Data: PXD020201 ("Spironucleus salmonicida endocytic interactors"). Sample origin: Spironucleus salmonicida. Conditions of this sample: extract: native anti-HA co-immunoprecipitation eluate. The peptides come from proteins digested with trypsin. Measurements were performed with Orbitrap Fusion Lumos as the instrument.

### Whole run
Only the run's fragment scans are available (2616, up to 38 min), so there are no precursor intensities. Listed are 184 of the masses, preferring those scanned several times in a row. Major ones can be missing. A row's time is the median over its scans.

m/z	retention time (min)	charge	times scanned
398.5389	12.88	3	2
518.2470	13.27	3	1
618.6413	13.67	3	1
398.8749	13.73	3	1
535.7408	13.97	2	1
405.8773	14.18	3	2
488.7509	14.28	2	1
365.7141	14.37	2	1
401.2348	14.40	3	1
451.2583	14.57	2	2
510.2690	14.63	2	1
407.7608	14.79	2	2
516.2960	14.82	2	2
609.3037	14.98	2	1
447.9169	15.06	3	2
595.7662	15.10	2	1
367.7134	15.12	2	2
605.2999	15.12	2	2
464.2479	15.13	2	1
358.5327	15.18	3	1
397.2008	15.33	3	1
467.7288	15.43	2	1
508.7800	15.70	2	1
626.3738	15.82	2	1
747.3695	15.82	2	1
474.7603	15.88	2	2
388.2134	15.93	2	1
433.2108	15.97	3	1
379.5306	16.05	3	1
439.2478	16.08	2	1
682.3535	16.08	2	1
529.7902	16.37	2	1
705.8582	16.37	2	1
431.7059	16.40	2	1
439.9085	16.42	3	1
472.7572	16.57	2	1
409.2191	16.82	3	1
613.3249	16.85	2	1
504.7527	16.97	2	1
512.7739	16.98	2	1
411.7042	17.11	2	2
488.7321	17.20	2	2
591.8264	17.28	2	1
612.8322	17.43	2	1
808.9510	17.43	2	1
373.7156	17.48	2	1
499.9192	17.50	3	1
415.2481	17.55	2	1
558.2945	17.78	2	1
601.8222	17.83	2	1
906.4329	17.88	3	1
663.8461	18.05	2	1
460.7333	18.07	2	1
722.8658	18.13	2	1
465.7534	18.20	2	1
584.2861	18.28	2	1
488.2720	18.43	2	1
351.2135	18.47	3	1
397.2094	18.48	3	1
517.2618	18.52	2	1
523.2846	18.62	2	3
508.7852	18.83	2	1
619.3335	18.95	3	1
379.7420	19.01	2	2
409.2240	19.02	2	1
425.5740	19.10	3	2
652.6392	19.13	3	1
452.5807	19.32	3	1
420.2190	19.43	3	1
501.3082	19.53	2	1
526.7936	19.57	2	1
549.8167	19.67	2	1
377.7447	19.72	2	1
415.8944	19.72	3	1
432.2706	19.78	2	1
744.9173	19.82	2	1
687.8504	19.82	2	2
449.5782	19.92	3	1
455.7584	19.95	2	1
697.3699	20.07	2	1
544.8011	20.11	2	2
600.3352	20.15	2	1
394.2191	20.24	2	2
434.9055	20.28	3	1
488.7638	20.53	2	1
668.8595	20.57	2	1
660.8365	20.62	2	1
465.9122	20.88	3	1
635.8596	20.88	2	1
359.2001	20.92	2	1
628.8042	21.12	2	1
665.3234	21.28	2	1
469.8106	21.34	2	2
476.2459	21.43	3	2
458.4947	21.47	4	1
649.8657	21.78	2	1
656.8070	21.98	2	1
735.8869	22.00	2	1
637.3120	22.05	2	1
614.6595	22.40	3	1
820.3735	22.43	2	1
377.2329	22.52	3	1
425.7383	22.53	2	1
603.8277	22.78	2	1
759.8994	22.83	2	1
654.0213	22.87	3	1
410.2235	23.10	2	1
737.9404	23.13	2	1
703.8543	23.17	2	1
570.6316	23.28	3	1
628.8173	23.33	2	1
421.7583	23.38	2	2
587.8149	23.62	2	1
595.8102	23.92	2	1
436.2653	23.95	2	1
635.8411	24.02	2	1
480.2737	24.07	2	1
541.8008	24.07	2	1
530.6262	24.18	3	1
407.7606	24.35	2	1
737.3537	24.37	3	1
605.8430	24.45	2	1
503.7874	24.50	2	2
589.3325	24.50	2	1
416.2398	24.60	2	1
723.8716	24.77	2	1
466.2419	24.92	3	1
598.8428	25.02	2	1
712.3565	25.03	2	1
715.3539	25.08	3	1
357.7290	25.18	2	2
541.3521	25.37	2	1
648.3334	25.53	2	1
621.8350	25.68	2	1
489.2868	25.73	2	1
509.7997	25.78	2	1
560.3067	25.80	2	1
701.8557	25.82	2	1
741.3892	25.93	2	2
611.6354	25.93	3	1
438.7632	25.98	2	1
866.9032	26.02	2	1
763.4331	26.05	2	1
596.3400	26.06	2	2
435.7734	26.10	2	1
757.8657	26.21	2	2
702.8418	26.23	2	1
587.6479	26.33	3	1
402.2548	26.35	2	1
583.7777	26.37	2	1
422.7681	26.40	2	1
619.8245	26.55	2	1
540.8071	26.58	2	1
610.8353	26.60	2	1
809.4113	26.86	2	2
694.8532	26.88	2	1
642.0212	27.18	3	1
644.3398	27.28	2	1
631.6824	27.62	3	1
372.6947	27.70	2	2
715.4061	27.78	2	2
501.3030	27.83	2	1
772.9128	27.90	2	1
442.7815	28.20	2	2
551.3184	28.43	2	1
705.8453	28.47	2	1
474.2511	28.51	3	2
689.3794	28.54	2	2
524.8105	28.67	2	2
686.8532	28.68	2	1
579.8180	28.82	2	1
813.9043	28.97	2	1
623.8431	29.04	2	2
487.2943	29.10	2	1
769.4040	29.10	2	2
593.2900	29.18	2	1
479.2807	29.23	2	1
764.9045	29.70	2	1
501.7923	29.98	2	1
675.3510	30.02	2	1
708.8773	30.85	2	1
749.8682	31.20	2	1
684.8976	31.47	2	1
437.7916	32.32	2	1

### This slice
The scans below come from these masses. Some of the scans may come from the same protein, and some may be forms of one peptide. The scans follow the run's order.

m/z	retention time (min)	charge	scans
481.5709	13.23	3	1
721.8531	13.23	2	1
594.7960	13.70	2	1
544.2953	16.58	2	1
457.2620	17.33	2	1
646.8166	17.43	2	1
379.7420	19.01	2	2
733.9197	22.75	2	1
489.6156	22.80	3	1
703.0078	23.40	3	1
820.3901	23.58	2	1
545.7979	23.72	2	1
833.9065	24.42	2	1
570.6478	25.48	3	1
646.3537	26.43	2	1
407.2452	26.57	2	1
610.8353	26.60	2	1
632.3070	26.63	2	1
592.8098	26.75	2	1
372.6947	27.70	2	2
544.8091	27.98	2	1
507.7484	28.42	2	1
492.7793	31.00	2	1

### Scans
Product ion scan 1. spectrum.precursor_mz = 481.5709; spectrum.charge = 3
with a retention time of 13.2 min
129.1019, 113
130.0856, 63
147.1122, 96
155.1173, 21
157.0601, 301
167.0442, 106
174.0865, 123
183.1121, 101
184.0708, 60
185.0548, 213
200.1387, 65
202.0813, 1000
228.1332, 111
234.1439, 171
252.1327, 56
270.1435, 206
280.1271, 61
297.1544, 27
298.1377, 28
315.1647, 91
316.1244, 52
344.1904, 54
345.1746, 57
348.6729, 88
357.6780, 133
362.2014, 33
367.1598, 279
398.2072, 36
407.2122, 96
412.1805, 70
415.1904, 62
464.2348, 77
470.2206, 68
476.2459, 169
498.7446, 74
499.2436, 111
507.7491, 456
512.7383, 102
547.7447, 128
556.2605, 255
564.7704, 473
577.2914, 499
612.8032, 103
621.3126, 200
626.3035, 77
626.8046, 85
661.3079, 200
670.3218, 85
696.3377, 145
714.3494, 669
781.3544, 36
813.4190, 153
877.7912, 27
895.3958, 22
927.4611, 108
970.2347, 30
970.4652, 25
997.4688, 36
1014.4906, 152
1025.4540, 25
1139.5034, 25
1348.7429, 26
Match: SNLNSNVHTNQSK
Estimated confidence: confident
Ion assignments:
129.1019, 113 = y1-H2O+
130.0856, 63 = y1-NH3+
147.1122, 96 = y1+
155.1173, 21 = ?
157.0601, 301 = ?
167.0442, 106 = ?
174.0865, 123 = a2+
183.1121, 101 = ?
184.0708, 60 = b2-H2O+
185.0548, 213 = b2-NH3+
200.1387, 65 = internal-NL-CO
202.0813, 1000 = b2+
228.1332, 111 = internal-NL
234.1439, 171 = y2+
252.1327, 56 = ?
270.1435, 206 = ?
280.1271, 61 = ?
297.1544, 27 = b3-H2O+
298.1377, 28 = b3-NH3+
315.1647, 91 = b3+
316.1244, 52 = internal-NSN
344.1904, 54 = y3-H2O+
345.1746, 57 = y3-NH3+
348.6729, 88 = y6-H2O++
357.6780, 133 = y6++
362.2014, 33 = y3+
367.1598, 279 = ?
398.2072, 36 = y7-H2O++
407.2122, 96 = y7++
412.1805, 70 = b4-NH3+
415.1904, 62 = internal-NSNV
464.2348, 77 = y8++
470.2206, 68 = ?
476.2459, 169 = y4+
498.7446, 74 = y9-H2O++
499.2436, 111 = ?
507.7491, 456 = y9++
512.7383, 102 = ?
547.7447, 128 = ?
556.2605, 255 = y10-NH3++
564.7704, 473 = y10++
577.2914, 499 = y5+
612.8032, 103 = y11-NH3++
621.3126, 200 = y11++
626.3035, 77 = ?
626.8046, 85 = ?
661.3079, 200 = ?
670.3218, 85 = ?
696.3377, 145 = y6-H2O+
714.3494, 669 = y6+
781.3544, 36 = ?
813.4190, 153 = y7+
877.7912, 27 = ?
895.3958, 22 = ?
927.4611, 108 = y8+
970.2347, 30 = ?
970.4652, 25 = ?
997.4688, 36 = y9-NH3+
1014.4906, 152 = y9+
1025.4540, 25 = ?
1139.5034, 25 = ?
1348.7429, 26 = ?

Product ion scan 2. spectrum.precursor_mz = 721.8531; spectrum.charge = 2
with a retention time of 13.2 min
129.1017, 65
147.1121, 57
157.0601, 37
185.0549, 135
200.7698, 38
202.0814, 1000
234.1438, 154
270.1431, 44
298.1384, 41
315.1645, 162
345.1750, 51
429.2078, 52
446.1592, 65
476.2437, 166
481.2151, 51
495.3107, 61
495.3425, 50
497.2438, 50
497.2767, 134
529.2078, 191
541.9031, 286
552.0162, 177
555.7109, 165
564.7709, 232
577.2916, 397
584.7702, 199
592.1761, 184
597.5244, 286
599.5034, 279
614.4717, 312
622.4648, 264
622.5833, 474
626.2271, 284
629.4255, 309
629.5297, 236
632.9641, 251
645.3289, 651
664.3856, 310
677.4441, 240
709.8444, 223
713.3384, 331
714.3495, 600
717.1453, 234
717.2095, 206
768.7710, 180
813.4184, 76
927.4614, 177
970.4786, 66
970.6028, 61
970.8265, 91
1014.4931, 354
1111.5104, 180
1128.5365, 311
The same neutral mass as scan 1, in a different charge state and at about the same time. Shared peaks include scan 1's y2+, y4+, y5+, y6+, y7+, y8+, y9+ and y10++.
Match: SNLNSNVHTNQSK
Estimated confidence: confident
Ion assignments:
129.1017, 65 = y1-H2O+
147.1121, 57 = y1+
157.0601, 37 = ?
185.0549, 135 = b2-NH3+
200.7698, 38 = ?
202.0814, 1000 = b2+
234.1438, 154 = y2+
270.1431, 44 = ?
298.1384, 41 = b3-NH3+
315.1645, 162 = b3+
345.1750, 51 = y3-NH3+
429.2078, 52 = b4+
446.1592, 65 = ?
476.2437, 166 = y4+
481.2151, 51 = internal-HTNQ
495.3107, 61 = ?
495.3425, 50 = ?
497.2438, 50 = ?
497.2767, 134 = ?
529.2078, 191 = ?
541.9031, 286 = ?
552.0162, 177 = ?
555.7109, 165 = ?
564.7709, 232 = y10++
577.2916, 397 = y5+
584.7702, 199 = ?
592.1761, 184 = ?
597.5244, 286 = ?
599.5034, 279 = ?
614.4717, 312 = ?
622.4648, 264 = ?
622.5833, 474 = ?
626.2271, 284 = ?
629.4255, 309 = ?
629.5297, 236 = ?
632.9641, 251 = ?
645.3289, 651 = ?
664.3856, 310 = ?
677.4441, 240 = ?
709.8444, 223 = ?
713.3384, 331 = prec-NH3++
714.3495, 600 = y6+
717.1453, 234 = ?
717.2095, 206 = ?
768.7710, 180 = ?
813.4184, 76 = y7+
927.4614, 177 = y8+
970.4786, 66 = ?
970.6028, 61 = ?
970.8265, 91 = ?
1014.4931, 354 = y9+
1111.5104, 180 = y10-NH3+
1128.5365, 311 = y10+

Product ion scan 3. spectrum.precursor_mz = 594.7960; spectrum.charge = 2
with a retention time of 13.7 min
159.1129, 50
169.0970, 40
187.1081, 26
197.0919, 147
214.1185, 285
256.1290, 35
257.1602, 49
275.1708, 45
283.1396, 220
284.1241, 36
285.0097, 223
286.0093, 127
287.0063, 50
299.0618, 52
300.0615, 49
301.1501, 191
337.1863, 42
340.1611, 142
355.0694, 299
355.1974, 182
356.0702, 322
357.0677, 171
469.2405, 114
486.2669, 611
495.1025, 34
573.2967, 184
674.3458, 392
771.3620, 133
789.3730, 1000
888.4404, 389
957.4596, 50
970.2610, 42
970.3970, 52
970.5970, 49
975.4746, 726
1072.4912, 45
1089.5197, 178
Match: VNSVDTSPNQK
Estimated confidence: confident
Ion assignments:
159.1129, 50 = internal-SV-CO
169.0970, 40 = internal-SV-H2O
187.1081, 26 = internal-SV
197.0919, 147 = b2-NH3+
214.1185, 285 = b2+
256.1290, 35 = ?
257.1602, 49 = y2-H2O+
275.1708, 45 = y2+
283.1396, 220 = b3-H2O+
284.1241, 36 = b3-NH3+
285.0097, 223 = ?
286.0093, 127 = ?
287.0063, 50 = ?
299.0618, 52 = ?
300.0615, 49 = ?
301.1501, 191 = b3+
337.1863, 42 = ?
340.1611, 142 = internal-PNQ
355.0694, 299 = ?
355.1974, 182 = ?
356.0702, 322 = ?
357.0677, 171 = ?
469.2405, 114 = y4-NH3+
486.2669, 611 = y4+
495.1025, 34 = ?
573.2967, 184 = y5+
674.3458, 392 = y6+
771.3620, 133 = y7-H2O+
789.3730, 1000 = y7+
888.4404, 389 = y8+
957.4596, 50 = y9-H2O+
970.2610, 42 = ?
970.3970, 52 = ?
970.5970, 49 = ?
975.4746, 726 = y9+
1072.4912, 45 = y10-NH3+
1089.5197, 178 = y10+

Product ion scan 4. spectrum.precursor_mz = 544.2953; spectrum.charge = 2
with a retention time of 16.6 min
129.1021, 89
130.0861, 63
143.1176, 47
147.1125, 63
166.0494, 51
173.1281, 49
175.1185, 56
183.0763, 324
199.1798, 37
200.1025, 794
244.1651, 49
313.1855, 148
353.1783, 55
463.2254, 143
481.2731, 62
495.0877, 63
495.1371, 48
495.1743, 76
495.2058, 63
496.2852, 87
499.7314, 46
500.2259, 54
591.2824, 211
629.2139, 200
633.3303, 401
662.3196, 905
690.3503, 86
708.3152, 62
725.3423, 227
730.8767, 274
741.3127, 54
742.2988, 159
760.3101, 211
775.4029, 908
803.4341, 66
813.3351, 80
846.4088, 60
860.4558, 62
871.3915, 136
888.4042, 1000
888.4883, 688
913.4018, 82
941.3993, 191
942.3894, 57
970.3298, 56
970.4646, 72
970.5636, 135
Match: AQILAQSSNR
Estimated confidence: confident
Ion assignments:
129.1021, 89 = ?
130.0861, 63 = ?
143.1176, 47 = ?
147.1125, 63 = ?
166.0494, 51 = ?
173.1281, 49 = ?
175.1185, 56 = y1+
183.0763, 324 = b2-NH3+
199.1798, 37 = ?
200.1025, 794 = b2+
244.1651, 49 = ?
313.1855, 148 = b3+
353.1783, 55 = ?
463.2254, 143 = y4+
481.2731, 62 = ?
495.0877, 63 = ?
495.1371, 48 = ?
495.1743, 76 = ?
495.2058, 63 = ?
496.2852, 87 = ?
499.7314, 46 = ?
500.2259, 54 = ?
591.2824, 211 = y5+
629.2139, 200 = ?
633.3303, 401 = ?
662.3196, 905 = y6+
690.3503, 86 = ?
708.3152, 62 = ?
725.3423, 227 = ?
730.8767, 274 = ?
741.3127, 54 = ?
742.2988, 159 = ?
760.3101, 211 = ?
775.4029, 908 = y7+
803.4341, 66 = ?
813.3351, 80 = ?
846.4088, 60 = ?
860.4558, 62 = ?
871.3915, 136 = ?
888.4042, 1000 = ?
888.4883, 688 = y8+
913.4018, 82 = ?
941.3993, 191 = ?
942.3894, 57 = ?
970.3298, 56 = ?
970.4646, 72 = ?
970.5636, 135 = ?

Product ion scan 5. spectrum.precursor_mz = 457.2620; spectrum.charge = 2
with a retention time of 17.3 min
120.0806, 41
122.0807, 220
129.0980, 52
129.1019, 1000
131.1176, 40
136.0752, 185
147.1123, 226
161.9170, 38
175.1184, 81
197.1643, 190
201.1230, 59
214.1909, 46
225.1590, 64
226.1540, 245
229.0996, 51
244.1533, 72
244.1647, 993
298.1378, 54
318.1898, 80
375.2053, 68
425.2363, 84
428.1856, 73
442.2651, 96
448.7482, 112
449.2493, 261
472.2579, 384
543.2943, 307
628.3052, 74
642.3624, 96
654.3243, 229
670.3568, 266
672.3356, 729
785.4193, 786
Match: KIEAPMPK
Estimated confidence: confident
Ion assignments:
120.0806, 41 = ?
122.0807, 220 = ?
129.0980, 52 = ?
129.1019, 1000 = y1-H2O+
131.1176, 40 = ?
136.0752, 185 = ?
147.1123, 226 = y1+
161.9170, 38 = ?
175.1184, 81 = ?
197.1643, 190 = ?
201.1230, 59 = ?
214.1909, 46 = a2+
225.1590, 64 = b2-NH3+
226.1540, 245 = y2-H2O+
229.0996, 51 = internal-PM
244.1533, 72 = ?
244.1647, 993 = y2+
298.1378, 54 = internal-EAP
318.1898, 80 = ?
375.2053, 68 = y3+
425.2363, 84 = b4-NH3+
428.1856, 73 = ?
442.2651, 96 = b4+
448.7482, 112 = prec-NH3++
449.2493, 261 = ?
472.2579, 384 = y4+
543.2943, 307 = y5+
628.3052, 74 = ?
642.3624, 96 = a6+
654.3243, 229 = y6-H2O+
670.3568, 266 = b6+
672.3356, 729 = y6+
785.4193, 786 = y7+

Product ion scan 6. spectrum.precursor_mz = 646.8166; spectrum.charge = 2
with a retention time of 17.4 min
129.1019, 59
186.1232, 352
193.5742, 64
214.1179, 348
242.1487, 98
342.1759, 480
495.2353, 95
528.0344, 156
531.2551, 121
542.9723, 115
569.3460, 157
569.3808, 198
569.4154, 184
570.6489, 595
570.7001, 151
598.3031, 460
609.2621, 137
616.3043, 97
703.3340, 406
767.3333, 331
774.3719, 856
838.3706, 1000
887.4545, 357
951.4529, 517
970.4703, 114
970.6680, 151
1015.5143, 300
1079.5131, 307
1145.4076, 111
Match: NVQIASAETM[+15.9949]GR
Estimated confidence: probable
Ion assignments:
129.1019, 59 = ?
186.1232, 352 = a2+
193.5742, 64 = ?
214.1179, 348 = b2+
242.1487, 98 = internal-QI
342.1759, 480 = b3+
495.2353, 95 = ?
528.0344, 156 = ?
531.2551, 121 = y10-H2O++
542.9723, 115 = ?
569.3460, 157 = ?
569.3808, 198 = ?
569.4154, 184 = ?
570.6489, 595 = ?
570.7001, 151 = ?
598.3031, 460 = ?
609.2621, 137 = y5+
616.3043, 97 = y6-CH4SO+
703.3340, 406 = y7-CH4SO+
767.3333, 331 = y7+
774.3719, 856 = y8-CH4SO+
838.3706, 1000 = y8+
887.4545, 357 = y9-CH4SO+
951.4529, 517 = y9+
970.4703, 114 = ?
970.6680, 151 = ?
1015.5143, 300 = y10-CH4SO+
1079.5131, 307 = y10+
1145.4076, 111 = ?

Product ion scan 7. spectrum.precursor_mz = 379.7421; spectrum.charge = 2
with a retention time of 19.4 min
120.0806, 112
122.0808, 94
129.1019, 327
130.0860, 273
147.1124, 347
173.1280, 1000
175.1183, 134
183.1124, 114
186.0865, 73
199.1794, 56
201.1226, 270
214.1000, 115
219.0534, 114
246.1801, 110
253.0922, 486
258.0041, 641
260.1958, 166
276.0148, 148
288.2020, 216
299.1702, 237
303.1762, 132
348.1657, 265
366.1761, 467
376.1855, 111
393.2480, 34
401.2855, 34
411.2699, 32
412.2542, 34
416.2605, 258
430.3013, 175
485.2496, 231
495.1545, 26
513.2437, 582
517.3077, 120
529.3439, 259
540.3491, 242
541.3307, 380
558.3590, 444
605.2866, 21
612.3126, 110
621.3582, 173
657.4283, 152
Match: TVQGIIK
Estimated confidence: probable
Ion assignments:
120.0806, 112 = ?
122.0808, 94 = ?
129.1019, 327 = y1-H2O+
130.0860, 273 = y1-NH3+
147.1124, 347 = y1+
173.1280, 1000 = a2+
175.1183, 134 = ?
183.1124, 114 = b2-H2O+
186.0865, 73 = ?
199.1794, 56 = ?
201.1226, 270 = b2+
214.1000, 115 = ?
219.0534, 114 = ?
246.1801, 110 = ?
253.0922, 486 = ?
258.0041, 641 = ?
260.1958, 166 = y2+
276.0148, 148 = ?
288.2020, 216 = ?
299.1702, 237 = internal-QGI
303.1762, 132 = ?
348.1657, 265 = ?
366.1761, 467 = ?
376.1855, 111 = ?
393.2480, 34 = ?
401.2855, 34 = ?
411.2699, 32 = ?
412.2542, 34 = internal-QGII
416.2605, 258 = ?
430.3013, 175 = y4+
485.2496, 231 = ?
495.1545, 26 = ?
513.2437, 582 = ?
517.3077, 120 = ?
529.3439, 259 = ?
540.3491, 242 = ?
541.3307, 380 = y5-NH3+
558.3590, 444 = y5+
605.2866, 21 = ?
612.3126, 110 = ?
621.3582, 173 = ?
657.4283, 152 = y6+

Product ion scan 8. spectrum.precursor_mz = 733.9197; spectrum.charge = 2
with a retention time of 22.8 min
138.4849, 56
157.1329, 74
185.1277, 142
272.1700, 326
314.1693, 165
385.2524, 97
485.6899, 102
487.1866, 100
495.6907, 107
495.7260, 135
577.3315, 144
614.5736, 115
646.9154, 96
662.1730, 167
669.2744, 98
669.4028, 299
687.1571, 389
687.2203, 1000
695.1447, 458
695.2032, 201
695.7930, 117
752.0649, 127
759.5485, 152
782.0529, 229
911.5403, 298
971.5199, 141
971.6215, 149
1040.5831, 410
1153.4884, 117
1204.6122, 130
Match: ALELENKNAVIPR
Estimated confidence: confident
Ion assignments:
138.4849, 56 = ?
157.1329, 74 = a2+
185.1277, 142 = b2+
272.1700, 326 = y2+
314.1693, 165 = b3+
385.2524, 97 = y3+
485.6899, 102 = ?
487.1866, 100 = ?
495.6907, 107 = ?
495.7260, 135 = ?
577.3315, 144 = y10++
614.5736, 115 = ?
646.9154, 96 = ?
662.1730, 167 = ?
669.2744, 98 = ?
669.4028, 299 = y6+
687.1571, 389 = ?
687.2203, 1000 = ?
695.1447, 458 = ?
695.2032, 201 = ?
695.7930, 117 = ?
752.0649, 127 = ?
759.5485, 152 = ?
782.0529, 229 = ?
911.5403, 298 = y8+
971.5199, 141 = ?
971.6215, 149 = ?
1040.5831, 410 = y9+
1153.4884, 117 = ?
1204.6122, 130 = ?

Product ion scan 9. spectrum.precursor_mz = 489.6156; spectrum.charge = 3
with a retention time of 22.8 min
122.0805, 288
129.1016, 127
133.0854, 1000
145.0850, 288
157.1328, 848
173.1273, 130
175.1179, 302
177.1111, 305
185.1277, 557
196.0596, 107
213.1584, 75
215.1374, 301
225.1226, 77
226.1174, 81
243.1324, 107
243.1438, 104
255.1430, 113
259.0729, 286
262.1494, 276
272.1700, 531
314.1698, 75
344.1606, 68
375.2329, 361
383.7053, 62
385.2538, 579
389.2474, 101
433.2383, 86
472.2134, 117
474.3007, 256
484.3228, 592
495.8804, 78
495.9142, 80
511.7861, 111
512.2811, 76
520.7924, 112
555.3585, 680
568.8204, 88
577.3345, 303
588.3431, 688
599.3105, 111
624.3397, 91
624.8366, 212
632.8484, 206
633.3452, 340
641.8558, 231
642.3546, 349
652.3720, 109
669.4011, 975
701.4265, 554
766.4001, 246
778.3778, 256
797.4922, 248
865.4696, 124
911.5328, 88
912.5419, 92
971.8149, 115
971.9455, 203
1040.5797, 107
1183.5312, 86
The same neutral mass as scan 8, in a different charge state and at about the same time. Recurring here: that scan's b2+, b3+, y2+, y3+, y6+, y8+, y9+ and y10++.
Match: ALELENKNAVIPR
Estimated confidence: confident
Ion assignments:
122.0805, 288 = ?
129.1016, 127 = ?
133.0854, 1000 = ?
145.0850, 288 = ?
157.1328, 848 = a2+
173.1273, 130 = ?
175.1179, 302 = y1+
177.1111, 305 = ?
185.1277, 557 = b2+
196.0596, 107 = ?
213.1584, 75 = internal-VI
215.1374, 301 = internal-LE-CO
225.1226, 77 = internal-LE-H2O
226.1174, 81 = ?
243.1324, 107 = internal-LE
243.1438, 104 = internal-NK
255.1430, 113 = y2-NH3+
259.0729, 286 = ?
262.1494, 276 = ?
272.1700, 531 = y2+
314.1698, 75 = b3+
344.1606, 68 = ?
375.2329, 361 = ?
383.7053, 62 = ?
385.2538, 579 = y3+
389.2474, 101 = ?
433.2383, 86 = ?
472.2134, 117 = ?
474.3007, 256 = ?
484.3228, 592 = y4+
495.8804, 78 = ?
495.9142, 80 = ?
511.7861, 111 = y9-H2O++
512.2811, 76 = y9-NH3++
520.7924, 112 = y9++
555.3585, 680 = y5+
568.8204, 88 = y10-NH3++
577.3345, 303 = y10++
588.3431, 688 = ?
599.3105, 111 = ?
624.3397, 91 = ?
624.8366, 212 = ?
632.8484, 206 = y11-H2O++
633.3452, 340 = y11-NH3++
641.8558, 231 = y11++
642.3546, 349 = y11++ isotope
652.3720, 109 = y6-NH3+
669.4011, 975 = y6+
701.4265, 554 = ?
766.4001, 246 = ?
778.3778, 256 = ?
797.4922, 248 = y7+
865.4696, 124 = ?
911.5328, 88 = y8+
912.5419, 92 = y8+ isotope
971.8149, 115 = ?
971.9455, 203 = ?
1040.5797, 107 = y9+
1183.5312, 86 = ?
Likely interfering peptide: EM[+15.9949]INVLSR, charge 2, m/z 489.26; its peaks: y2+ 262.1494, y3+ 375.2329, y4+ 474.3007, y5+ 588.3431, y6+ 701.4265

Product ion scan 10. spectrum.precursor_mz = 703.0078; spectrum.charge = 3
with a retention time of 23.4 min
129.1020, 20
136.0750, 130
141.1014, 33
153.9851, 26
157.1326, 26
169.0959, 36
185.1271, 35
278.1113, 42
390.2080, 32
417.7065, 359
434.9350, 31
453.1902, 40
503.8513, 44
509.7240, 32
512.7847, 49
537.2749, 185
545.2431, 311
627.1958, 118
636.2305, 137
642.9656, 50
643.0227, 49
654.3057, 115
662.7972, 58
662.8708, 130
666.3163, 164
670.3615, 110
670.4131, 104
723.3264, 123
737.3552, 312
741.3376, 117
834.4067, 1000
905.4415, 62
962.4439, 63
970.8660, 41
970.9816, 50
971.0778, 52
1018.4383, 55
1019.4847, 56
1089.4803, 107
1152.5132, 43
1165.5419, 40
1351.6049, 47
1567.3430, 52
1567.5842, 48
Match: IAPPTTQESYNAPAEFSQR
Estimated confidence: probable
Ion assignments:
129.1020, 20 = ?
136.0750, 130 = imm. Y
141.1014, 33 = internal-AP-CO
153.9851, 26 = ?
157.1326, 26 = a2+
169.0959, 36 = internal-AP
185.1271, 35 = b2+
278.1113, 42 = internal-YN
390.2080, 32 = y3+
417.7065, 359 = y7++
434.9350, 31 = ?
453.1902, 40 = ?
503.8513, 44 = ?
509.7240, 32 = ?
512.7847, 49 = ?
537.2749, 185 = y4+
545.2431, 311 = ?
627.1958, 118 = ?
636.2305, 137 = ?
642.9656, 50 = ?
643.0227, 49 = ?
654.3057, 115 = internal-PPTTQE
662.7972, 58 = ?
662.8708, 130 = ?
666.3163, 164 = y5+
670.3615, 110 = ?
670.4131, 104 = ?
723.3264, 123 = ?
737.3552, 312 = y6+
741.3376, 117 = ?
834.4067, 1000 = y7+
905.4415, 62 = y8+
962.4439, 63 = ?
970.8660, 41 = ?
970.9816, 50 = ?
971.0778, 52 = ?
1018.4383, 55 = ?
1019.4847, 56 = y9+
1089.4803, 107 = ?
1152.5132, 43 = ?
1165.5419, 40 = ?
1351.6049, 47 = ?
1567.3430, 52 = ?
1567.5842, 48 = ?

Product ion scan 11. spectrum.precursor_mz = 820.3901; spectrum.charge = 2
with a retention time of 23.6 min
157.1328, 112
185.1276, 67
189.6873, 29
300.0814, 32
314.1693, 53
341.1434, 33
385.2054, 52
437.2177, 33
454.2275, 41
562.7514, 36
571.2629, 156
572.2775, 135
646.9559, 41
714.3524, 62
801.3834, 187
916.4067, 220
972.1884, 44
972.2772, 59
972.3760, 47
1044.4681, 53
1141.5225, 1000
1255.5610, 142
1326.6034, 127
Match: AIEANPQDSAAYFSR
Estimated confidence: confident
Ion assignments:
157.1328, 112 = a2+
185.1276, 67 = b2+
189.6873, 29 = ?
300.0814, 32 = ?
314.1693, 53 = b3+
341.1434, 33 = internal-PQD
385.2054, 52 = b4+
437.2177, 33 = ?
454.2275, 41 = ?
562.7514, 36 = y10-NH3++
571.2629, 156 = y10++
572.2775, 135 = y4+
646.9559, 41 = ?
714.3524, 62 = y6+
801.3834, 187 = y7+
916.4067, 220 = y8+
972.1884, 44 = ?
972.2772, 59 = ?
972.3760, 47 = ?
1044.4681, 53 = y9+
1141.5225, 1000 = y10+
1255.5610, 142 = y11+
1326.6034, 127 = y12+

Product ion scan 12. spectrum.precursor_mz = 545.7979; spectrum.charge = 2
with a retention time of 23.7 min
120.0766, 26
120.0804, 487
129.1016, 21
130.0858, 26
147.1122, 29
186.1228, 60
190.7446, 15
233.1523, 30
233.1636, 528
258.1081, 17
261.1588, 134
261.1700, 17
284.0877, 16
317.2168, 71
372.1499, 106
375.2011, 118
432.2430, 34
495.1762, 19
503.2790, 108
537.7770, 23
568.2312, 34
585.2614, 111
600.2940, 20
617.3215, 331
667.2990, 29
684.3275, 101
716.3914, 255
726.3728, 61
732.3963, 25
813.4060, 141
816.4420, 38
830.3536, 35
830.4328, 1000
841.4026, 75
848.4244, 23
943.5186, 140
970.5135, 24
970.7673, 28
Match: FLNVNADAVK
Estimated confidence: confident
Ion assignments:
120.0766, 26 = ?
120.0804, 487 = imm. F
129.1016, 21 = y1-H2O+
130.0858, 26 = y1-NH3+
147.1122, 29 = y1+
186.1228, 60 = ?
190.7446, 15 = ?
233.1523, 30 = ?
233.1636, 528 = a2+
258.1081, 17 = internal-ADA
261.1588, 134 = b2+
261.1700, 17 = ?
284.0877, 16 = ?
317.2168, 71 = y3+
372.1499, 106 = internal-NADA
375.2011, 118 = b3+
432.2430, 34 = y4+
495.1762, 19 = ?
503.2790, 108 = y5+
537.7770, 23 = ?
568.2312, 34 = ?
585.2614, 111 = ?
600.2940, 20 = y6-NH3+
617.3215, 331 = y6+
667.2990, 29 = ?
684.3275, 101 = ?
716.3914, 255 = y7+
726.3728, 61 = ?
732.3963, 25 = ?
813.4060, 141 = y8-NH3+
816.4420, 38 = ?
830.3536, 35 = ?
830.4328, 1000 = y8+
841.4026, 75 = ?
848.4244, 23 = ?
943.5186, 140 = y9+
970.5135, 24 = ?
970.7673, 28 = ?

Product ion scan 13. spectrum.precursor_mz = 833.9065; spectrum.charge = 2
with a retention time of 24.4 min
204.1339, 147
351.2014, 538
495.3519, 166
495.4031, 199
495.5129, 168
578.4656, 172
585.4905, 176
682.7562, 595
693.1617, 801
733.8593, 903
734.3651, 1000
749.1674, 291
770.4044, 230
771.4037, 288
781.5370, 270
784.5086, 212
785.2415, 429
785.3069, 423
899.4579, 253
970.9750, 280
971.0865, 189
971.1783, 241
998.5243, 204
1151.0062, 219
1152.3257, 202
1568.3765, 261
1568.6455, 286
Match: AEPNEQVQGYTVFGK
Estimated confidence: probable
Ion assignments:
204.1339, 147 = y2+
351.2014, 538 = y3+
495.3519, 166 = ?
495.4031, 199 = ?
495.5129, 168 = ?
578.4656, 172 = ?
585.4905, 176 = ?
682.7562, 595 = ?
693.1617, 801 = ?
733.8593, 903 = y13++
734.3651, 1000 = y13++ isotope
749.1674, 291 = ?
770.4044, 230 = ?
771.4037, 288 = y7+
781.5370, 270 = ?
784.5086, 212 = ?
785.2415, 429 = ?
785.3069, 423 = ?
899.4579, 253 = y8+
970.9750, 280 = ?
971.0865, 189 = ?
971.1783, 241 = ?
998.5243, 204 = y9+
1151.0062, 219 = ?
1152.3257, 202 = ?
1568.3765, 261 = ?
1568.6455, 286 = ?

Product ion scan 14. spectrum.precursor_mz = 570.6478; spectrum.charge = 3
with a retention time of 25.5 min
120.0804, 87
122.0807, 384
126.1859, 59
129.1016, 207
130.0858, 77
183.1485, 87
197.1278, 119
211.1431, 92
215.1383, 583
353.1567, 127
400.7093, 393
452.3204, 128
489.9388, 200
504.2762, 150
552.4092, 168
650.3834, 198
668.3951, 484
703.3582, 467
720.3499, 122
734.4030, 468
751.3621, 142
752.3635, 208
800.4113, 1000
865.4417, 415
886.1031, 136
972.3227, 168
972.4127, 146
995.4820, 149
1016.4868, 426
Match: ELPLKISEPGEQLEK
Estimated confidence: probable
Ion assignments:
120.0804, 87 = ?
122.0807, 384 = ?
126.1859, 59 = ?
129.1016, 207 = y1-H2O+
130.0858, 77 = y1-NH3+
183.1485, 87 = internal-LP-CO
197.1278, 119 = ?
211.1431, 92 = internal-LP
215.1383, 583 = a2+
353.1567, 127 = ?
400.7093, 393 = y7++
452.3204, 128 = internal-LPLK
489.9388, 200 = y13+++
504.2762, 150 = ?
552.4092, 168 = ?
650.3834, 198 = ?
668.3951, 484 = internal-PLKISE
703.3582, 467 = y6+
720.3499, 122 = ?
734.4030, 468 = y13++
751.3621, 142 = ?
752.3635, 208 = ?
800.4113, 1000 = y7+
865.4417, 415 = ?
886.1031, 136 = ?
972.3227, 168 = ?
972.4127, 146 = ?
995.4820, 149 = ?
1016.4868, 426 = y9+

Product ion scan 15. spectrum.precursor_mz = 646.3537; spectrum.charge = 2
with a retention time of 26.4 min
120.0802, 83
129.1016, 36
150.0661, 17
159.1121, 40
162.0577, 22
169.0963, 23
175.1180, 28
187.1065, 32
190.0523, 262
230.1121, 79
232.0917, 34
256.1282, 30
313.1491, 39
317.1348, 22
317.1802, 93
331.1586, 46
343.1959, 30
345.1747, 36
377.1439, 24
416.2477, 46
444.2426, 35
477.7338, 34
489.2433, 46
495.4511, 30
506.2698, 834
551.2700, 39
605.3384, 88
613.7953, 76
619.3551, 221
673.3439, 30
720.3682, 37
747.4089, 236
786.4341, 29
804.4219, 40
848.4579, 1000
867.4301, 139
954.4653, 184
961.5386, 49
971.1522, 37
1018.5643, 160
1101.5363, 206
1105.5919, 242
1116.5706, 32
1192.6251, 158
Match: VSSGITQIPFSR
Estimated confidence: confident
Ion assignments:
120.0802, 83 = imm. F
129.1016, 36 = ?
150.0661, 17 = ?
159.1121, 40 = a2+
162.0577, 22 = ?
169.0963, 23 = b2-H2O+
175.1180, 28 = y1+
187.1065, 32 = b2+
190.0523, 262 = ?
230.1121, 79 = internal-TQ
232.0917, 34 = internal-SSG
256.1282, 30 = b3-H2O+
313.1491, 39 = b4-H2O+
317.1348, 22 = ?
317.1802, 93 = ?
331.1586, 46 = b4+
343.1959, 30 = internal-ITQ
345.1747, 36 = internal-SSGI
377.1439, 24 = ?
416.2477, 46 = a5+
444.2426, 35 = b5+
477.7338, 34 = ?
489.2433, 46 = y4-NH3+
495.4511, 30 = ?
506.2698, 834 = y4+
551.2700, 39 = ?
605.3384, 88 = ?
613.7953, 76 = ?
619.3551, 221 = y5+
673.3439, 30 = b7+
720.3682, 37 = ?
747.4089, 236 = y6+
786.4341, 29 = b8+
804.4219, 40 = ?
848.4579, 1000 = y7+
867.4301, 139 = ?
954.4653, 184 = ?
961.5386, 49 = y8+
971.1522, 37 = ?
1018.5643, 160 = y9+
1101.5363, 206 = ?
1105.5919, 242 = y10+
1116.5706, 32 = ?
1192.6251, 158 = y11+

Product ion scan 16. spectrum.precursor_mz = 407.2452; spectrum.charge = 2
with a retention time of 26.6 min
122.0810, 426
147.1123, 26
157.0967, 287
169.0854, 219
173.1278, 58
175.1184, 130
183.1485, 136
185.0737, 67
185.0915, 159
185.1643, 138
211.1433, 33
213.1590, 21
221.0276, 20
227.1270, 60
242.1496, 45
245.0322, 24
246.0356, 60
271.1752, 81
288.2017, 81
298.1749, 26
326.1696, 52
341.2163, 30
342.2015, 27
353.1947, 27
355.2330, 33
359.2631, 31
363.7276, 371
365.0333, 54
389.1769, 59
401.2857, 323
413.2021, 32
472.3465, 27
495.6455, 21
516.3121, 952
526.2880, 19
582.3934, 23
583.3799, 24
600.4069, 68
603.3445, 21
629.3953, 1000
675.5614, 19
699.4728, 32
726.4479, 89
Match: SPLDIIR
Estimated confidence: confident
Ion assignments:
122.0810, 426 = ?
147.1123, 26 = ?
157.0967, 287 = a2+
169.0854, 219 = ?
173.1278, 58 = ?
175.1184, 130 = y1+
183.1485, 136 = internal-PL-CO
185.0737, 67 = ?
185.0915, 159 = b2+
185.1643, 138 = ?
211.1433, 33 = internal-PL
213.1590, 21 = ?
221.0276, 20 = ?
227.1270, 60 = ?
242.1496, 45 = ?
245.0322, 24 = ?
246.0356, 60 = ?
271.1752, 81 = y2-NH3+
288.2017, 81 = y2+
298.1749, 26 = b3+
326.1696, 52 = internal-PLD
341.2163, 30 = ?
342.2015, 27 = internal-LDI
353.1947, 27 = ?
355.2330, 33 = ?
359.2631, 31 = ?
363.7276, 371 = y6++
365.0333, 54 = ?
389.1769, 59 = ?
401.2857, 323 = y3+
413.2021, 32 = b4+
472.3465, 27 = ?
495.6455, 21 = ?
516.3121, 952 = y4+
526.2880, 19 = b5+
582.3934, 23 = ?
583.3799, 24 = ?
600.4069, 68 = ?
603.3445, 21 = ?
629.3953, 1000 = y5+
675.5614, 19 = ?
699.4728, 32 = ?
726.4479, 89 = y6+

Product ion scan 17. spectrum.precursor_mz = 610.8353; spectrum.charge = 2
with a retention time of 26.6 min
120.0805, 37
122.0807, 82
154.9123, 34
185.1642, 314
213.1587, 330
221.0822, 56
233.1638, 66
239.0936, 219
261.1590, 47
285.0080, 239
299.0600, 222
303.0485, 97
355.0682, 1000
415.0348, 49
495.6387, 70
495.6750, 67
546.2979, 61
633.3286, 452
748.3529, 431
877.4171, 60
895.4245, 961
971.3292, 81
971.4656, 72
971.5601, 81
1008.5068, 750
Match: LVIFDSSGVQR
Estimated confidence: confident
Ion assignments:
120.0805, 37 = imm. F
122.0807, 82 = ?
154.9123, 34 = ?
185.1642, 314 = a2+
213.1587, 330 = b2+
221.0822, 56 = ?
233.1638, 66 = internal-IF-CO
239.0936, 219 = ?
261.1590, 47 = internal-IF
285.0080, 239 = ?
299.0600, 222 = ?
303.0485, 97 = ?
355.0682, 1000 = ?
415.0348, 49 = ?
495.6387, 70 = ?
495.6750, 67 = ?
546.2979, 61 = y5+
633.3286, 452 = y6+
748.3529, 431 = y7+
877.4171, 60 = y8-H2O+
895.4245, 961 = y8+
971.3292, 81 = ?
971.4656, 72 = ?
971.5601, 81 = ?
1008.5068, 750 = y9+

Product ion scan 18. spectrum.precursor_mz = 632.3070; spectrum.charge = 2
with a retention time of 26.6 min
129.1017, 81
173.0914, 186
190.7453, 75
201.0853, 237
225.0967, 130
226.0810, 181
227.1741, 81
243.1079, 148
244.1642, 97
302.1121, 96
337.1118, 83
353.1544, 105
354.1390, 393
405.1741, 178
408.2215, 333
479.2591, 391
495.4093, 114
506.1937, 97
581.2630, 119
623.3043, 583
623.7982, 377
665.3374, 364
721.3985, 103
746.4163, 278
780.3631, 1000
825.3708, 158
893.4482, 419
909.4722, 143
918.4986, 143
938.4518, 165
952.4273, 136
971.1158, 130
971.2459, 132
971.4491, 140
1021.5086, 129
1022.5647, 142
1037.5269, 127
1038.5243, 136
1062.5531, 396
Match: QNQIDWANFK
Estimated confidence: confident
Ion assignments:
129.1017, 81 = y1-H2O+
173.0914, 186 = ?
190.7453, 75 = ?
201.0853, 237 = ?
225.0967, 130 = b2-H2O+
226.0810, 181 = b2-NH3+
227.1741, 81 = ?
243.1079, 148 = b2+
244.1642, 97 = ?
302.1121, 96 = internal-DW
337.1118, 83 = ?
353.1544, 105 = b3-H2O+
354.1390, 393 = b3-NH3+
405.1741, 178 = ?
408.2215, 333 = y3+
479.2591, 391 = y4+
495.4093, 114 = ?
506.1937, 97 = ?
581.2630, 119 = b5-H2O+
623.3043, 583 = prec-H2O++
623.7982, 377 = prec-NH3++
665.3374, 364 = y5+
721.3985, 103 = ?
746.4163, 278 = ?
780.3631, 1000 = y6+
825.3708, 158 = ?
893.4482, 419 = y7+
909.4722, 143 = ?
918.4986, 143 = ?
938.4518, 165 = ?
952.4273, 136 = b8-H2O+
971.1158, 130 = ?
971.2459, 132 = ?
971.4491, 140 = ?
1021.5086, 129 = y8+
1022.5647, 142 = ?
1037.5269, 127 = ?
1038.5243, 136 = ?
1062.5531, 396 = ?

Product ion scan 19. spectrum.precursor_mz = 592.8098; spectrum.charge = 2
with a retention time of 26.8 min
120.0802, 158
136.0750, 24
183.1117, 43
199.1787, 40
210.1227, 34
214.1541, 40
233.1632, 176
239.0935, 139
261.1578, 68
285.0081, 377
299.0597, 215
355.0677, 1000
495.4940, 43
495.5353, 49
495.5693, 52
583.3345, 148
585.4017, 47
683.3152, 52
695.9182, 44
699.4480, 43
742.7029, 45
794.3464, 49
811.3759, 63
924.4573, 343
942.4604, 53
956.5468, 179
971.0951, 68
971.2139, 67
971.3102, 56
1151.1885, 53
Match: FLLQNQYMK
Estimated confidence: probable
Ion assignments:
120.0802, 158 = imm. F
136.0750, 24 = imm. Y
183.1117, 43 = ?
199.1787, 40 = ?
210.1227, 34 = ?
214.1541, 40 = ?
233.1632, 176 = a2+
239.0935, 139 = ?
261.1578, 68 = b2+
285.0081, 377 = ?
299.0597, 215 = ?
355.0677, 1000 = ?
495.4940, 43 = ?
495.5353, 49 = ?
495.5693, 52 = ?
583.3345, 148 = ?
585.4017, 47 = ?
683.3152, 52 = y5+
695.9182, 44 = ?
699.4480, 43 = ?
742.7029, 45 = ?
794.3464, 49 = y6-NH3+
811.3759, 63 = y6+
924.4573, 343 = y7+
942.4604, 53 = ?
956.5468, 179 = ?
971.0951, 68 = ?
971.2139, 67 = ?
971.3102, 56 = ?
1151.1885, 53 = ?

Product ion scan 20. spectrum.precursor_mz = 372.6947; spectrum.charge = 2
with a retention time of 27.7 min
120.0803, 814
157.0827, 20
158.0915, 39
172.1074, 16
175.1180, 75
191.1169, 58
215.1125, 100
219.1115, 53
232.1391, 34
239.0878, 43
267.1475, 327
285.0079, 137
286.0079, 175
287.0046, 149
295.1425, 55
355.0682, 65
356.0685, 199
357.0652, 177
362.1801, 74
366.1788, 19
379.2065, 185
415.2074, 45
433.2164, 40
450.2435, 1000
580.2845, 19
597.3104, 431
Match: unknown

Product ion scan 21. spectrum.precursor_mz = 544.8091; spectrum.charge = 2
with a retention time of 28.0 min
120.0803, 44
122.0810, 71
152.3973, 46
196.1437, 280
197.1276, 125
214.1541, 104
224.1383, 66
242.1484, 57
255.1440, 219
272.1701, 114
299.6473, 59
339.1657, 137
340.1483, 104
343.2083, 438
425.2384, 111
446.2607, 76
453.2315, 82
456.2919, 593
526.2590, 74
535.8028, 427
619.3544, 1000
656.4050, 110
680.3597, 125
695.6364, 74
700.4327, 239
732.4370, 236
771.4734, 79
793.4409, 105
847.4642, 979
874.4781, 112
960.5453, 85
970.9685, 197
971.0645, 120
Match: QLDLYLAPR
Estimated confidence: confident
Ion assignments:
120.0803, 44 = ?
122.0810, 71 = ?
152.3973, 46 = ?
196.1437, 280 = ?
197.1276, 125 = ?
214.1541, 104 = a2+
224.1383, 66 = b2-H2O+
242.1484, 57 = b2+
255.1440, 219 = y2-NH3+
272.1701, 114 = y2+
299.6473, 59 = ?
339.1657, 137 = b3-H2O+
340.1483, 104 = b3-NH3+
343.2083, 438 = y3+
425.2384, 111 = ?
446.2607, 76 = ?
453.2315, 82 = b4-NH3+
456.2919, 593 = y4+
526.2590, 74 = ?
535.8028, 427 = prec-H2O++
619.3544, 1000 = y5+
656.4050, 110 = ?
680.3597, 125 = ?
695.6364, 74 = ?
700.4327, 239 = ?
732.4370, 236 = y6+
771.4734, 79 = ?
793.4409, 105 = ?
847.4642, 979 = y7+
874.4781, 112 = ?
960.5453, 85 = y8+
970.9685, 197 = ?
971.0645, 120 = ?

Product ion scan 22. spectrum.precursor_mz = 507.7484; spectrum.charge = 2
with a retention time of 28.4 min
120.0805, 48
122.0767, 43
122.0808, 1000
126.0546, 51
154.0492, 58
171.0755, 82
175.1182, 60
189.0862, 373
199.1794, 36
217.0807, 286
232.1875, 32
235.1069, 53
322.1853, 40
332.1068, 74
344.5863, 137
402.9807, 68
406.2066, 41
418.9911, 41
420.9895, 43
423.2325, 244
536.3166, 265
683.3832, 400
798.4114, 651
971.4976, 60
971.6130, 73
Match: SEDFLTFR
Estimated confidence: confident
Ion assignments:
120.0805, 48 = imm. F
122.0767, 43 = ?
122.0808, 1000 = ?
126.0546, 51 = ?
154.0492, 58 = ?
171.0755, 82 = ?
175.1182, 60 = y1+
189.0862, 373 = a2+
199.1794, 36 = ?
217.0807, 286 = b2+
232.1875, 32 = ?
235.1069, 53 = ?
322.1853, 40 = y2+
332.1068, 74 = b3+
344.5863, 137 = ?
402.9807, 68 = ?
406.2066, 41 = y3-NH3+
418.9911, 41 = ?
420.9895, 43 = ?
423.2325, 244 = y3+
536.3166, 265 = y4+
683.3832, 400 = y5+
798.4114, 651 = y6+
971.4976, 60 = ?
971.6130, 73 = ?

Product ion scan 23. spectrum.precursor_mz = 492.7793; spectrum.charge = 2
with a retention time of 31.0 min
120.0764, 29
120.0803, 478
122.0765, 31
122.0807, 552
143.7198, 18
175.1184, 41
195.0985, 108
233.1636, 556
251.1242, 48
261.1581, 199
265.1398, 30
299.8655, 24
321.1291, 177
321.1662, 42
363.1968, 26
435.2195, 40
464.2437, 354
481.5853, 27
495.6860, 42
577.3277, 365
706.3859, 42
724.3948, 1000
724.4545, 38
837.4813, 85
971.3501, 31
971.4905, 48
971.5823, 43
Match: FLFLTTSR
Estimated confidence: confident
Ion assignments:
120.0764, 29 = ?
120.0803, 478 = imm. F
122.0765, 31 = ?
122.0807, 552 = ?
143.7198, 18 = ?
175.1184, 41 = y1+
195.0985, 108 = ?
233.1636, 556 = a2+
251.1242, 48 = ?
261.1581, 199 = b2+
265.1398, 30 = ?
299.8655, 24 = ?
321.1291, 177 = ?
321.1662, 42 = ?
363.1968, 26 = y3+
435.2195, 40 = ?
464.2437, 354 = y4+
481.5853, 27 = ?
495.6860, 42 = ?
577.3277, 365 = y5+
706.3859, 42 = y6-H2O+
724.3948, 1000 = y6+
724.4545, 38 = ?
837.4813, 85 = y7+
971.3501, 31 = ?
971.4905, 48 = ?
971.5823, 43 = ?

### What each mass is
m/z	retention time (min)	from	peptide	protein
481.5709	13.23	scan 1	SNLNSNVHTNQSK	DNA replication licensing factor MCM3 (V6M0N2)
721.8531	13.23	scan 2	SNLNSNVHTNQSK	DNA replication licensing factor MCM3 (V6M0N2)
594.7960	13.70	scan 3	VNSVDTSPNQK	Ribosome biogenesis protein ERB1 (V6LTL6)
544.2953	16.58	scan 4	AQILAQSSNR	Tetratricopeptide repeat protein (V6LRE4)
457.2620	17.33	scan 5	KIEAPMPK	DNA replication licensing factor MCM3 (V6M0N2)
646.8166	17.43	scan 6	NVQIASAETM[+15.9949]GR	protein-serine/threonine phosphatase (V6LJ20)
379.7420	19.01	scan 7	TVQGIIK	DNA replication licensing factor MCM3 (V6M0N2)
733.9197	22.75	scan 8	ALELENKNAVIPR	Tetratricopeptide repeat protein (V6LRE4)
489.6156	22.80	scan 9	ALELENKNAVIPR	Tetratricopeptide repeat protein (V6LRE4)
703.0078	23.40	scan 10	IAPPTTQESYNAPAEFSQR	Ribosome biogenesis protein ERB1 (V6LTL6)
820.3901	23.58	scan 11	AIEANPQDSAAYFSR	Tetratricopeptide repeat protein (V6LRE4)
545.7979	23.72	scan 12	FLNVNADAVK	Ribosome biogenesis protein ERB1 (V6LTL6)
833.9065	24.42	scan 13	AEPNEQVQGYTVFGK	Ribosome biogenesis protein ERB1 (V6LTL6)
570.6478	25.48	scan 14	ELPLKISEPGEQLEK	Ribosome biogenesis protein ERB1 (V6LTL6)
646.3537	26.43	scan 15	VSSGITQIPFSR	Ribosome biogenesis protein ERB1 (V6LTL6)
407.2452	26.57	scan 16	SPLDIIR	Tetratricopeptide repeat protein (V6LRE4)
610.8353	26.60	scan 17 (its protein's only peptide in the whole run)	LVIFDSSGVQR	Uncharacterized protein (V6LHJ1) (rests on one peptide)
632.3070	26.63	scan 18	QNQIDWANFK	protein-serine/threonine phosphatase (V6LJ20)
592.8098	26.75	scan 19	FLLQNQYMK	DNA replication licensing factor MCM3 (V6M0N2)
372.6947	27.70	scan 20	no label	-
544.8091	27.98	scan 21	QLDLYLAPR	Ribosome biogenesis protein ERB1 (V6LTL6)
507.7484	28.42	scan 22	SEDFLTFR	DNA replication licensing factor MCM3 (V6M0N2)
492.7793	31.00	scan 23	FLFLTTSR	protein-serine/threonine phosphatase (V6LJ20)

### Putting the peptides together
- Scans 1, 2, 5, 7, 19 and 22: 5 peptides of DNA replication licensing factor MCM3 (SS50377_13305, V6M0N2). These scans cover residues 91-113, 473-485 and 527-535 of its 701 residues.
- Scans 3, 10, 12, 13, 14, 15 and 21: 7 peptides of Ribosome biogenesis protein ERB1 (SS50377_11973, V6LTL6). These scans cover residues 42-71, 214-232, 255-263, 304-314, 404-413 and 545-556 of its 710 residues.
- Scans 4, 8, 9, 11 and 16: 4 peptides of Tetratricopeptide repeat protein (SS50377_12666, V6LRE4). These scans cover residues 98-107, 155-161, 537-551 and 571-583 of its 585 residues.
- Scans 6, 18 and 23: 3 peptides of protein-serine/threonine phosphatase (SS50377_15615, V6LJ20). These scans cover residues 59-66, 364-375 and 512-521 of its 678 residues.